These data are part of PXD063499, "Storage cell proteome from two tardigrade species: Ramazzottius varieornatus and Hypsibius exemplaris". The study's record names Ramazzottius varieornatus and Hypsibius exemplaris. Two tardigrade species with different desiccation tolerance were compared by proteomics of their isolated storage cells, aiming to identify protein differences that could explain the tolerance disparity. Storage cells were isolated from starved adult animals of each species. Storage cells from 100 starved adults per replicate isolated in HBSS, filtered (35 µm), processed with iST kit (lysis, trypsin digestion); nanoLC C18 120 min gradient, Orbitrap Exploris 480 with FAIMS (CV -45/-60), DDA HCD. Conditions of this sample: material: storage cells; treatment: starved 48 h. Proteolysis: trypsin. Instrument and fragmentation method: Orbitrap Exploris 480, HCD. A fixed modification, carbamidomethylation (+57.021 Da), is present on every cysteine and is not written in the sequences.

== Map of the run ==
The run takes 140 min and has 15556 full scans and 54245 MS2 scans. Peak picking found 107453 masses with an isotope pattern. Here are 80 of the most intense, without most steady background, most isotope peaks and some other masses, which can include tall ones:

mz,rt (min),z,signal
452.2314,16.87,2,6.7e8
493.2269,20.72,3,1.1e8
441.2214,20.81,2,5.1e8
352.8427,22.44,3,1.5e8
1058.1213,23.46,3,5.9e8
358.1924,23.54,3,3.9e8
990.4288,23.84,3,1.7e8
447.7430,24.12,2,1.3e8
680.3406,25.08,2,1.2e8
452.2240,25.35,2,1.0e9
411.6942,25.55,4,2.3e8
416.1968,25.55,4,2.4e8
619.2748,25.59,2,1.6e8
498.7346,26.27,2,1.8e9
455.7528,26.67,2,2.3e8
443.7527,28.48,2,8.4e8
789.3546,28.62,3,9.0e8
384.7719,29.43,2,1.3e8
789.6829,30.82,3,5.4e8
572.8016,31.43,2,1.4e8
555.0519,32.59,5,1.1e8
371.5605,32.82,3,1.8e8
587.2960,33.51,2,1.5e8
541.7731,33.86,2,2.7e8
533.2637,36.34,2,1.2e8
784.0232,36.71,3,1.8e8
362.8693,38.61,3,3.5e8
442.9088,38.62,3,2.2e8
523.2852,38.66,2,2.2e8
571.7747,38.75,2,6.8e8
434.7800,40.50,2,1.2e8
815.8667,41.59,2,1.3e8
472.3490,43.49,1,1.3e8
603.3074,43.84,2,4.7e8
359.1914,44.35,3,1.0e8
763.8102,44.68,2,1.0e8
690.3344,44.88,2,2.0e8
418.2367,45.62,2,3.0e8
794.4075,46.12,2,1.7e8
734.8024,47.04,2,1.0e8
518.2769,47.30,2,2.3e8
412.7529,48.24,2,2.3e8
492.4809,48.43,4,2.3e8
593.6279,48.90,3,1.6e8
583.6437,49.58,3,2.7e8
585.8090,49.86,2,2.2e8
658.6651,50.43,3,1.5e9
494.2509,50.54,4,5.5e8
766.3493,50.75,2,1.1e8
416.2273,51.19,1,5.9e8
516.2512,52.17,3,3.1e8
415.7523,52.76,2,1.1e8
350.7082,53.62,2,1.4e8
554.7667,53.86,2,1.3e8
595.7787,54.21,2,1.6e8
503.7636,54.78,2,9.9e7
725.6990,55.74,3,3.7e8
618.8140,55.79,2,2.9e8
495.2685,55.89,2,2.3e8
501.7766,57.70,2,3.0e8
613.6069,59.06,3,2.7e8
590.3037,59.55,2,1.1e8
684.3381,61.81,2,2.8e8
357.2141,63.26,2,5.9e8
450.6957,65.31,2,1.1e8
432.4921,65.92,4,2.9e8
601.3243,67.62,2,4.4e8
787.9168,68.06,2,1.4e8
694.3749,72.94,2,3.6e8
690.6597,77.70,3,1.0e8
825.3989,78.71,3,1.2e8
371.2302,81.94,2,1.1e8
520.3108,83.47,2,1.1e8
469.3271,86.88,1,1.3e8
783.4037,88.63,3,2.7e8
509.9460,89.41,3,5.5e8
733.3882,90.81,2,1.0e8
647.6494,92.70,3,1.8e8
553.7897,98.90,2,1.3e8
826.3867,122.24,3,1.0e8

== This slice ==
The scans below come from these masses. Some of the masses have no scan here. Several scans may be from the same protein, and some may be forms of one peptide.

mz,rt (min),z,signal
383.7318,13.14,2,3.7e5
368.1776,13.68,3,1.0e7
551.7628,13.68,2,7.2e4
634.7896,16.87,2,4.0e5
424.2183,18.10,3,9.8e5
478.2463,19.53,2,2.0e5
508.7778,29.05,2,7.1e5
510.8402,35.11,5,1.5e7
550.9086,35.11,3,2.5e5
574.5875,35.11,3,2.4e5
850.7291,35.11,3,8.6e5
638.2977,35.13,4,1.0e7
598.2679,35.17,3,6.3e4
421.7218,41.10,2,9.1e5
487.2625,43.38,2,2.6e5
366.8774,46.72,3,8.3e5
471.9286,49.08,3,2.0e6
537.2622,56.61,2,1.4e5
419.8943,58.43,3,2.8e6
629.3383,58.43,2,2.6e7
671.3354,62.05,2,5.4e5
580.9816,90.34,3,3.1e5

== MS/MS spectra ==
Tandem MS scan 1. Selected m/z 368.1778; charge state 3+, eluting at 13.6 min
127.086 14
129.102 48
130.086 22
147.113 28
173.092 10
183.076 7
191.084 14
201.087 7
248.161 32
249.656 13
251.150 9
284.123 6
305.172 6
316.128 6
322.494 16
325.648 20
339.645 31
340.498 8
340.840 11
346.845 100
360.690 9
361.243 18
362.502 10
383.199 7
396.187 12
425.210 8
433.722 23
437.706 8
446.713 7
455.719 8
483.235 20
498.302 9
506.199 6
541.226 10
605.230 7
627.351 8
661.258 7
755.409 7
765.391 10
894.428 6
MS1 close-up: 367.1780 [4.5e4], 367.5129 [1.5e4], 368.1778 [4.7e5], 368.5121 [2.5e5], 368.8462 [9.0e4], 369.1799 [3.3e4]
Annotation:
mz,ion
346.845,p-CH4SO 3+
129.102,y1-H2O
248.161,y2
147.113,y1
433.722,y7-H2O 2+
130.086,y1-NH3
361.243,y3
191.084,a2
249.656,y4 2+
362.502,p-NH3 3+
541.226,b5-CH4SO
498.302,y4
627.351,y5
755.409,y6
605.230,b5
284.123,b3-CH4SO
305.172,y5-H2O 2+
Proposed sequence: M[Oxidation]AEQEHLTK (prob. 99%)

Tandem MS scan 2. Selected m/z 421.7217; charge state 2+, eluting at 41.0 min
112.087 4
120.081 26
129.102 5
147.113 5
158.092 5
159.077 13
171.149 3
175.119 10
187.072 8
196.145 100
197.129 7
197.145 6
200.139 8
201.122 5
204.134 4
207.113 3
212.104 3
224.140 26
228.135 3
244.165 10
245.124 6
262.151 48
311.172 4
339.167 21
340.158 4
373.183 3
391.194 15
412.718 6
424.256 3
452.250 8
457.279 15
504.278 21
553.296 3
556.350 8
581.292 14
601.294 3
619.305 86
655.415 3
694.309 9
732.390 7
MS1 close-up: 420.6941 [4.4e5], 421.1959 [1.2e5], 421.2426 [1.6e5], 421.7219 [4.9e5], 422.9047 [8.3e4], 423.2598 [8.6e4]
Annotation: none made
Proposed sequence: none found

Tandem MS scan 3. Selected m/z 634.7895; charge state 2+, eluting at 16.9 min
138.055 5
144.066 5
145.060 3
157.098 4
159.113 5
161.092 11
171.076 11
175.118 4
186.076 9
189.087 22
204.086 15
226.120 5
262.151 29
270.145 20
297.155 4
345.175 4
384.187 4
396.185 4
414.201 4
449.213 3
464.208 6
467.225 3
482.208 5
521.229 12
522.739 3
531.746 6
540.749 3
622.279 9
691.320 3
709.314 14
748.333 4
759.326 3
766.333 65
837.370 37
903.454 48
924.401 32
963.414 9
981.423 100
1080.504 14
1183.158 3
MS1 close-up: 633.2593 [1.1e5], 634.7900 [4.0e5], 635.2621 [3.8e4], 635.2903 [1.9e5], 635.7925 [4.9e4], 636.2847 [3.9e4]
Annotation:
mz,ion
981.423,y11
766.333,y8
837.370,y9
924.401,y10
262.151,y2
189.087,b2
270.145,b3-H2O
1080.504,y12
709.314,y7
521.229,y5
171.076,b2-H2O
161.092,a2
963.414,y11-H2O
622.279,y6
464.208,y4
531.746,y12-H2O 2+
482.208,y11-H2O 2+
345.175,b4
175.118,y1
157.098,int(VG)
414.201,b5-H2O
540.749,y12 2+
145.060,int(GS)
Proposed sequence: TSVGSAGSTGSDSR (prob. 99%)

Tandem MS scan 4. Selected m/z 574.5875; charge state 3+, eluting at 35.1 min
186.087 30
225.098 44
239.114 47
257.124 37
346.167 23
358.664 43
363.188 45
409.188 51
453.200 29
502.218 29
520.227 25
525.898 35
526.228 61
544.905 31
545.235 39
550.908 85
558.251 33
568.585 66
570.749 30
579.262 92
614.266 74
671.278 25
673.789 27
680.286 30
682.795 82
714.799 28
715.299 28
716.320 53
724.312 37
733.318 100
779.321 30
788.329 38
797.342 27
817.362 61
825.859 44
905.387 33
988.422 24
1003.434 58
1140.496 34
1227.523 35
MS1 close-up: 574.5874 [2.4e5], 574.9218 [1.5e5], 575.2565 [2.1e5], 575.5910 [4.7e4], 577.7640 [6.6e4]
Annotation:
mz,ion
733.318,y13 2+
579.262,y5
550.908,y15 3+
682.795,y12 2+
614.266,y11 2+
568.585,p-H2O 3+
817.362,y7
1003.434,y9
716.320,y6
409.188,y7 2+
239.114,b3-H2O
363.188,y3
225.098,int(HS)
825.859,y15 2+
358.664,y6 2+
788.329,b15 2+
724.312,y13-H2O 2+
257.124,b3
1227.523,y11
1140.496,y10
905.387,b9
570.749,y10 2+
779.321,b15-H2O 2+
680.286,b13 2+
186.087,int(GQ)
502.218,y9 2+
453.200,b9 2+
715.299,b14-H2O 2+ iso1
714.799,b14-H2O 2+
797.342,y14 2+
673.789,y12-H2O 2+
671.278,b13-H2O 2+
988.422,b10-H2O
Proposed sequence: AGQTHSHGETHSESEK (prob. 99%)

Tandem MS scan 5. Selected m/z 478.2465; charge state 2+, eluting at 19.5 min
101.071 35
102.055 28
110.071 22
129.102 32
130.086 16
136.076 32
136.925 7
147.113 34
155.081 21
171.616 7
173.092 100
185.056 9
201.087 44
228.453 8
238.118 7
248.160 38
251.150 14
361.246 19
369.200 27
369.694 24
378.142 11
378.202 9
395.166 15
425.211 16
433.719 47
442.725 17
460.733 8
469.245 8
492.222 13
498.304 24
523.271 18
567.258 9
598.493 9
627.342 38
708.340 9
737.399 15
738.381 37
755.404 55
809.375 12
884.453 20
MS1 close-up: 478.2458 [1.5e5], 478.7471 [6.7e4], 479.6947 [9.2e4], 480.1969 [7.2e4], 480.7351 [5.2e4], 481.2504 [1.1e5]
Relative to scan 1, this peptide measures about 147.03 Da lighter. Recurring here: that scan's y1, y2, y3, y4, y5 and y6.
Annotation:
mz,ion
173.092,a2
755.404,y6
433.719,y7-H2O 2+
201.087,b2
248.160,y2
627.342,y5
738.381,y6-NH3
101.071,imm Q
147.113,y1
129.102,y1-H2O
102.055,imm E
369.200,y6-H2O 2+
369.694,y6-NH3 2+
498.304,y4
110.071,imm H
884.453,y7
361.246,y3
442.725,y7 2+
130.086,y1-NH3
395.166,int(QEH)
737.399,y6-H2O
251.150,int(HL)
809.375,b7
378.202,y6 2+
708.340,b6
469.245,p-H2O 2+
Proposed sequence: AEQEHLTK (prob. 99%)

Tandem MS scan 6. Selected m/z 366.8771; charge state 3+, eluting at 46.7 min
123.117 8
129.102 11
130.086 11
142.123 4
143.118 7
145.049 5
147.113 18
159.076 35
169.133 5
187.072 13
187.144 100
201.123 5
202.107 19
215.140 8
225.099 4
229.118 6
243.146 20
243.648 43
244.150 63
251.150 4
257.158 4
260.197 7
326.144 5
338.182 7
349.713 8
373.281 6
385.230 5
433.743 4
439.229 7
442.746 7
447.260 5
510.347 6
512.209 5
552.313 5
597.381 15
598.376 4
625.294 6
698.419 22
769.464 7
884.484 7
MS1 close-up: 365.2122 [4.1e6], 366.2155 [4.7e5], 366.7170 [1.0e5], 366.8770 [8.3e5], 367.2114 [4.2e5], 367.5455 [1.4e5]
Annotation:
mz,ion
187.144,y3 2+
159.076,int(DA-CO)
698.419,y6
147.113,y1
187.072,int(DA)
130.086,y1-NH3
129.102,y1-H2O
215.140,b2
349.713,y6 2+
769.464,y7
439.229,int(TSHL)
884.484,y8
260.197,y2
338.182,int(SHL)
442.746,y8 2+
229.118,int(LD)
373.281,y3
385.230,y7 2+
326.144,int(TSH)
201.123,int(LD-CO)
433.743,y8-H2O 2+
251.150,int(HL)
257.158,y7 3+
225.099,int(SH)
Proposed sequence: TLDATSHLLK (prob. 99%)

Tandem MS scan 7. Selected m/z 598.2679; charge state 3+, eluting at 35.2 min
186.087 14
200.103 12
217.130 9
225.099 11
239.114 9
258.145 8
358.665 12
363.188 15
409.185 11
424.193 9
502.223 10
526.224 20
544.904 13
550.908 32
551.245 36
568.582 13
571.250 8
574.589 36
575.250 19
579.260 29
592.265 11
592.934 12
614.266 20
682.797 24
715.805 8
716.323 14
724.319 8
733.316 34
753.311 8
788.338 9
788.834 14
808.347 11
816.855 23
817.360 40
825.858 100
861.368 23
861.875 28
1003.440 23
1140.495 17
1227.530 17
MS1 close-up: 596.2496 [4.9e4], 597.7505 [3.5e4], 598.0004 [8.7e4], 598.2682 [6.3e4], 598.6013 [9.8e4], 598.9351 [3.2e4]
Compared with scan 4, the neutral mass is about 71.04 Da heavier. Shared peaks include that scan's y9 2+, y10, y11, y11 2+, y12 2+, y13 2+, y15 2+ and y15 3+. Moved by the same mass, divided by the ion's charge: that scan's b13 2+ to 715.805 (b14 2+ here).
Annotation:
mz,ion
825.858,y15 2+
817.360,y7
574.589,y16 3+
551.245,y15 3+ iso1
733.316,y13 2+
550.908,y15 3+
579.260,y5
861.875,y16 2+ iso1
682.797,y12 2+
861.368,y16 2+
816.855,y15-H2O 2+
1003.440,y9
614.266,y11 2+
1227.530,y11
1140.495,y10
363.188,y3
788.834,y14-NH3 2+
186.087,int(GQ)
716.323,y6
200.103,b3
358.665,y6 2+
409.185,y7 2+
592.265,p-H2O 3+
225.099,int(HS)
502.223,y9 2+
788.338,y14-H2O 2+
424.193,b9 2+
239.114,int(TH)
258.145,y2-H2O
724.319,y13-H2O 2+
715.805,b14 2+
Proposed sequence: AAGQTHSHGETHSESEK (prob. 99%)

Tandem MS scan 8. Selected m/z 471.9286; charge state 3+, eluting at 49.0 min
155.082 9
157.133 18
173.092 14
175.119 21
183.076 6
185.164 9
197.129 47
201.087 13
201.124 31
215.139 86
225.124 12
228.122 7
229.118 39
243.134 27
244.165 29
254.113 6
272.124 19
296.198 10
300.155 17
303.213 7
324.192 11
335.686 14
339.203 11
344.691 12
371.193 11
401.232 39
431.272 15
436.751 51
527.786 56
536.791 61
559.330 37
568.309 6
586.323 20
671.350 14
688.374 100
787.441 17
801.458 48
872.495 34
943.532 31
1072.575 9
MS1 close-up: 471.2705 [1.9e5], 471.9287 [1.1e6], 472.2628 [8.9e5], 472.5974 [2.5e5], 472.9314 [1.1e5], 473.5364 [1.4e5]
Annotation:
mz,ion
688.374,y5
215.139,a2
536.791,y9 2+
527.786,y9-H2O 2+
436.751,y7 2+
801.458,y6
229.118,int(VE)
401.232,y6 2+
559.330,y4
872.495,y7
201.124,int(VE-CO)
943.532,y8
243.134,b2
175.119,y1
586.323,y10 2+
272.124,int(EAA)
300.155,int(VEA)
431.272,y3
335.686,y5-H2O 2+
173.092,int(EA-CO)
671.350,y5-NH3
201.087,int(EA)
344.691,y5 2+
225.124,b2-H2O
324.192,b3-H2O
371.193,int(IEQ)
1072.575,y9
303.213,y2
254.113,int(EAA-H2O)
183.076,int(EA-H2O)
Proposed sequence: ELVEAAIEQQKR (prob. 99%)

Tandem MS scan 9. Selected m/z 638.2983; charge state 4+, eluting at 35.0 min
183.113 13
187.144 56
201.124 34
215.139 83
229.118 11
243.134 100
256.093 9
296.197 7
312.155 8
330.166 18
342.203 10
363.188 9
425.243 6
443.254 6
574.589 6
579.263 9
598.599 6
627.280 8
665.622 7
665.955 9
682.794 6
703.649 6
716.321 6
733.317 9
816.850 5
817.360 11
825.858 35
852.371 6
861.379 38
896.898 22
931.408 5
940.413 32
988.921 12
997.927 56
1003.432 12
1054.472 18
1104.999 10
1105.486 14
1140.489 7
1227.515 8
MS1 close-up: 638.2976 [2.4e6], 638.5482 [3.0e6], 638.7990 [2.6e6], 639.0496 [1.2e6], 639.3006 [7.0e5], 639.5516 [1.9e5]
Against scan 7, the neutral mass is about 757.38 Da heavier. Shared peaks include scan 7's y9, y10, y11, y12 2+, y13 2+, y15 2+, y16 2+ and y16 3+.
Annotation:
mz,ion
243.134,b2
215.139,a2
997.927,y19 2+
861.379,y16 2+
825.858,y15 2+
201.124,int(VT)
940.413,y18 2+
896.898,y17 2+
330.166,int(EVT)
1054.472,y20 2+
183.113,int(VT-H2O)
988.921,y19-H2O 2+
1003.432,y9
817.360,y7
229.118,int(EV)
1104.999,y21 2+
342.203,b3
363.188,y3
665.955,y19 3+ iso1
579.263,y5
733.317,y13 2+
1227.515,y11
312.155,int(EVT-H2O)
627.280,y18 3+
1140.489,y10
665.622,y19 3+
425.243,b4-H2O
852.371,y16-H2O 2+
574.589,y16 3+
682.794,y12 2+
716.321,y6
443.254,b4
931.408,y18-H2O 2+
816.850,y15-H2O 2+
Proposed sequence: IEVTLDSAAGQTHSHGETHSESEK (prob. 99%)

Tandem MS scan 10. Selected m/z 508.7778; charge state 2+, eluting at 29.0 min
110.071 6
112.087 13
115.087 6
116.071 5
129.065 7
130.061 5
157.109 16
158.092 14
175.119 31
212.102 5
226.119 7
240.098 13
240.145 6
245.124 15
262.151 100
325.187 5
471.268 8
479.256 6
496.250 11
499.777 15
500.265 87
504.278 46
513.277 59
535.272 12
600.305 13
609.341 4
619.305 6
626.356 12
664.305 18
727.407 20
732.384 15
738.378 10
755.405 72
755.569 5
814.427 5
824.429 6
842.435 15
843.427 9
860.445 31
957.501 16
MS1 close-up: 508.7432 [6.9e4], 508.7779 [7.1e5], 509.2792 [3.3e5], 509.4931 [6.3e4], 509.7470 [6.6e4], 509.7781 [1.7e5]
Annotation:
mz,ion
262.151,y2
500.265,p-NH3 2+
755.405,b6
513.277,b4
504.278,y4
175.119,y1
860.445,y7
727.407,a6
157.109,y1-H2O
245.124,y2-NH3
732.384,y6
842.435,b7
499.777,p-H2O 2+
158.092,y1-NH3
112.087,imm R-NH3
626.356,b5
496.250,b4-NH3
738.378,b6-NH3
843.427,y7-NH3
619.305,y5
824.429,b7-H2O
609.341,b5-NH3
Proposed sequence: RQLDLESR (prob. 99%)

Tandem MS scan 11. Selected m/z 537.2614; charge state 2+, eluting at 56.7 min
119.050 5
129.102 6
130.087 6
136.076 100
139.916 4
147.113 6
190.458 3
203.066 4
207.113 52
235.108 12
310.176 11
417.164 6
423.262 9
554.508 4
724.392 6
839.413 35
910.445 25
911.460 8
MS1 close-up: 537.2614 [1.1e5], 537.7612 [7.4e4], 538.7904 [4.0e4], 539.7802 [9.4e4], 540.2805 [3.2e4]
Annotation:
mz,ion
136.076,imm Y
207.113,a2
839.413,y7
910.445,y8
235.108,b2
310.176,y2
423.262,y3
130.087,y1-NH3
147.113,y1
417.164,int(DSVD)
129.102,y1-H2O
724.392,y6
203.066,int(DS)
Proposed sequence: YADSVDLYK (prob. 98%)

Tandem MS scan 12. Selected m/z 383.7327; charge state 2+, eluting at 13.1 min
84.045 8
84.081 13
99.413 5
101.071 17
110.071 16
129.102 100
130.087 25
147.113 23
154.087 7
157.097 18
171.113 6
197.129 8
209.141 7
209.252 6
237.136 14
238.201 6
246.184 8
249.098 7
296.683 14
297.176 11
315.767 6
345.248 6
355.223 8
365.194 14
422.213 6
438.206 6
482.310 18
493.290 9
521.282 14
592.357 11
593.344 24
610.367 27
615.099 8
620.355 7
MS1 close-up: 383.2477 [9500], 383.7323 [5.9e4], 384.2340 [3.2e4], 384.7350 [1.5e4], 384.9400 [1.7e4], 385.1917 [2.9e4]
Annotation:
mz,ion
129.102,a2
610.367,y5
130.087,y1-NH3
593.344,y5-NH3
147.113,y1
482.310,y4
157.097,b2
101.071,imm Q
110.071,imm H
521.282,b5
237.136,int(HV)
365.194,int(VQH)
84.081,imm K-NH3
592.357,a6
297.176,y5-NH3 2+
493.290,a5
246.184,y2
355.223,y6 2+
84.045,imm Q-NH3
620.355,b6
209.141,int(HV-CO)
422.213,b4
345.248,y3
Proposed sequence: GVQHVVK (prob. 99%)

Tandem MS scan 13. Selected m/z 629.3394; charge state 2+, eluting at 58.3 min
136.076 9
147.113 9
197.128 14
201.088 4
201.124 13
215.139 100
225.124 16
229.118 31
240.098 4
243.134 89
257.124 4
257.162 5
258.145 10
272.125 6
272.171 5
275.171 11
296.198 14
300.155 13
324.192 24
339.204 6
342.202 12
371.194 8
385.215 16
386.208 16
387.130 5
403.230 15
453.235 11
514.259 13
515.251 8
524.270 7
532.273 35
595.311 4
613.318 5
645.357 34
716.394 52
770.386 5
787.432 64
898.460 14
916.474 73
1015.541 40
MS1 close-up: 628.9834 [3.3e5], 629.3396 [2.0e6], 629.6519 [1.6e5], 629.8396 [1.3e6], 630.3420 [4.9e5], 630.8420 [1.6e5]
Against scan 8, this peptide measures about 156.10 Da lighter. Recurring here: that scan's b2. Shifted by that mass: that scan's y2 to 147.113 (y1 here), y3 to 275.171 (y2 here), y4 to 403.230 (y3 here), y5 to 532.273 (y4 here), y6 to 645.357 (y5 here).
Annotation:
mz,ion
215.139,a2
243.134,b2
916.474,y8
787.432,y7
716.394,y6
1015.541,y9
532.273,y4
645.357,y5
229.118,int(VE)
324.192,b3-H2O
385.215,y7-H2O 2+
386.208,y3-NH3
225.124,b2-H2O
403.230,y3
898.460,y8-H2O
514.259,y4-H2O
201.124,int(VE-CO)
300.155,int(VEA)
342.202,b3
275.171,y2
453.235,b4-H2O
258.145,y2-NH3
147.113,y1
371.194,int(IEQ)
515.251,y4-NH3
524.270,b5-H2O
272.125,int(EAA)
613.318,b6
257.162,y2-H2O
595.311,b6-H2O
201.088,int(EA)
257.124,int(QQ)
Proposed sequence: ELVEAAIEQQK (prob. 99%)

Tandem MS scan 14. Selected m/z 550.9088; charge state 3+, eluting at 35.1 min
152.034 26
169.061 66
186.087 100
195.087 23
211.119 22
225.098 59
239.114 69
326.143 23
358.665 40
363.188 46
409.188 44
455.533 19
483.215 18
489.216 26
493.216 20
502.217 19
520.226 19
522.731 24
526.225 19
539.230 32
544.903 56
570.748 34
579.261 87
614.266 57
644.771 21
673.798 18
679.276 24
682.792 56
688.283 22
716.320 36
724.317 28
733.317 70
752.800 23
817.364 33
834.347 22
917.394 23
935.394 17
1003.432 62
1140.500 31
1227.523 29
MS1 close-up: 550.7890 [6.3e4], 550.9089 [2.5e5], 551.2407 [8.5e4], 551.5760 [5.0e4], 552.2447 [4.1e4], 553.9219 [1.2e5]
Against scan 4, the neutral mass is about 71.04 Da lighter. The two peak together, so the shorter may have broken off the longer in the ion source. The peaks in common include scan 4's y9, y9 2+, y10, y10 2+, y11, y11 2+, y12 2+ and y13 2+. Shifted by that mass, divided by the ion's charge: that scan's b3 to 186.087 (b2 here), b9 to 834.347 (b8 here), b13 2+ to 644.771 (b12 2+ here), b15 2+ to 752.800 (b14 2+ here).
Annotation:
mz,ion
186.087,b2
579.261,y5
733.317,y13 2+
239.114,int(TH)
169.061,b2-NH3
1003.432,y9
225.098,int(HS)
614.266,y11 2+
544.903,p-H2O 3+
682.792,y12 2+
363.188,y3
409.188,y7 2+
358.665,y6 2+
716.320,y6
570.748,y10 2+
817.364,y7
1140.500,y10
1227.523,y11
724.317,y13-H2O 2+
489.216,y13 3+
679.276,b13-H2O 2+
752.800,b14 2+
917.394,b9-H2O
326.143,int(THS)
195.087,int(HG)
688.283,b13 2+
834.347,b8
211.119,int(TH-CO)
644.771,b12 2+
493.216,b5-H2O
455.533,y12 3+
502.217,y9 2+
935.394,b9
Proposed sequence: GQTHSHGETHSESEK (prob. 99%)

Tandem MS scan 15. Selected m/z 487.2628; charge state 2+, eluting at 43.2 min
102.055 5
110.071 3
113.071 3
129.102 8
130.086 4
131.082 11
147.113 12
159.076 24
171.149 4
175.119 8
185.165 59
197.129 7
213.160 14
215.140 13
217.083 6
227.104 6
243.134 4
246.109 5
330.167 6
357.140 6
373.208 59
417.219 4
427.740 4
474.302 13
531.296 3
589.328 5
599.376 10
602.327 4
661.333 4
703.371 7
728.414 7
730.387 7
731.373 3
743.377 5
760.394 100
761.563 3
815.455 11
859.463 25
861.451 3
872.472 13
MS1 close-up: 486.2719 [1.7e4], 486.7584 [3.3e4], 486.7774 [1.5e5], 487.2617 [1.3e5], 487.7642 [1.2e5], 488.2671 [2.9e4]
Annotation:
mz,ion
373.208,y3
159.076,b2
872.472,y8
147.113,y1
815.455,y7
131.082,a2
599.376,y5
129.102,y1-H2O
728.414,y6
330.167,int(SEL)
357.140,b4-H2O
246.109,b3
102.055,imm E
130.086,y1-NH3
Proposed sequence: TGSELLPEK (prob. 99%)

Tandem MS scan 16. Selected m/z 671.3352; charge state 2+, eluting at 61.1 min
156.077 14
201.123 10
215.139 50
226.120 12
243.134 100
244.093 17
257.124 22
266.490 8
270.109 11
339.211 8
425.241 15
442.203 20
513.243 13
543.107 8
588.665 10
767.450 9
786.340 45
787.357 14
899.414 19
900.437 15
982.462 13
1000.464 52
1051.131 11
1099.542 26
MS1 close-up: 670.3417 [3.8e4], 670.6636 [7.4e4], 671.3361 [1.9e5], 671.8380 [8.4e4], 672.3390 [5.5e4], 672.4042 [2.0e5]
Annotation:
mz,ion
243.134,b2
1000.464,y10
215.139,a2
786.340,y8
1099.542,y11
257.124,y2
442.203,y4
899.414,y9
425.241,b4-H2O
156.077,y1
513.243,y5
982.462,y10-H2O
201.123,int(VT)
Proposed sequence: IEVTLDSAAGQTH (prob. 99%)

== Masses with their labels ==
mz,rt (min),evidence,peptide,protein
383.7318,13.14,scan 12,GVQHVVK,NAD(P)-binding domain-containing protein (A0A1D1V4P0)
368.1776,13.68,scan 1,M[Oxidation]AEQEHLTK,CAHS4 (A0A1D1UP25)
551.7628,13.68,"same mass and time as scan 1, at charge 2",M[Oxidation]AEQEHLTK,CAHS4 (A0A1D1UP25)
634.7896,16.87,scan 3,TSVGSAGSTGSDSR,Proteasome inhibitor PI31 subunit (A0A1D1VVK0)
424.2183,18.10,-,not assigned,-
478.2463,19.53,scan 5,AEQEHLTK,CAHS4 (A0A1D1UP25)
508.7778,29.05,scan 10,RQLDLESR,CAHS4 (A0A1D1UP25)
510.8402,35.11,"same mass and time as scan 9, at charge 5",IEVTLDSAAGQTHSHGETHSESEK,CAHS4 (A0A1D1UP25)
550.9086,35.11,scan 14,GQTHSHGETHSESEK,CAHS4 (A0A1D1UP25)
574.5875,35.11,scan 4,AGQTHSHGETHSESEK,CAHS4 (A0A1D1UP25)
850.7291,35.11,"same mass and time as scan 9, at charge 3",IEVTLDSAAGQTHSHGETHSESEK,CAHS4 (A0A1D1UP25)
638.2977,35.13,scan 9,IEVTLDSAAGQTHSHGETHSESEK,CAHS4 (A0A1D1UP25)
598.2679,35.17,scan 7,AAGQTHSHGETHSESEK,CAHS4 (A0A1D1UP25)
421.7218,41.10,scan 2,not assigned,-
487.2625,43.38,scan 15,TGSELLPEK,Proteasome inhibitor PI31 subunit (A0A1D1VVK0)
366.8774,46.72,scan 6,TLDATSHLLK,Dolichyl-diphosphooligosaccharide--protein glycosyltransferase subunit 1 (A0A1D1V443)
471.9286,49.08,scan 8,ELVEAAIEQQKR,CAHS4 (A0A1D1UP25)
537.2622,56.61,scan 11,YADSVDLYK,Signal recognition particle subunit SRP72 (A0A1D1W038)
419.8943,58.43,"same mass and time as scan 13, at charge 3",ELVEAAIEQQK,CAHS4 (A0A1D1UP25)
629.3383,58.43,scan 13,ELVEAAIEQQK,CAHS4 (A0A1D1UP25)
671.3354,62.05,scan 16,IEVTLDSAAGQTH,CAHS4 (A0A1D1UP25)
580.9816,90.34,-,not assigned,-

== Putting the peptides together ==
- Scans 1, 4, 5, 7, 8, 9, 10, 13, 14 and 16: 10 peptides of CAHS4 (RvY_00868-1, A0A1D1UP25). These scans cover residues 104-112, 153-171 and 197-220 of its 224 residues.
- Scans 3 and 15: 2 peptides of Proteasome inhibitor PI31 subunit (RvY_14571-1, A0A1D1VVK0). These scans cover residues 64-72 and 165-178 of its 318 residues.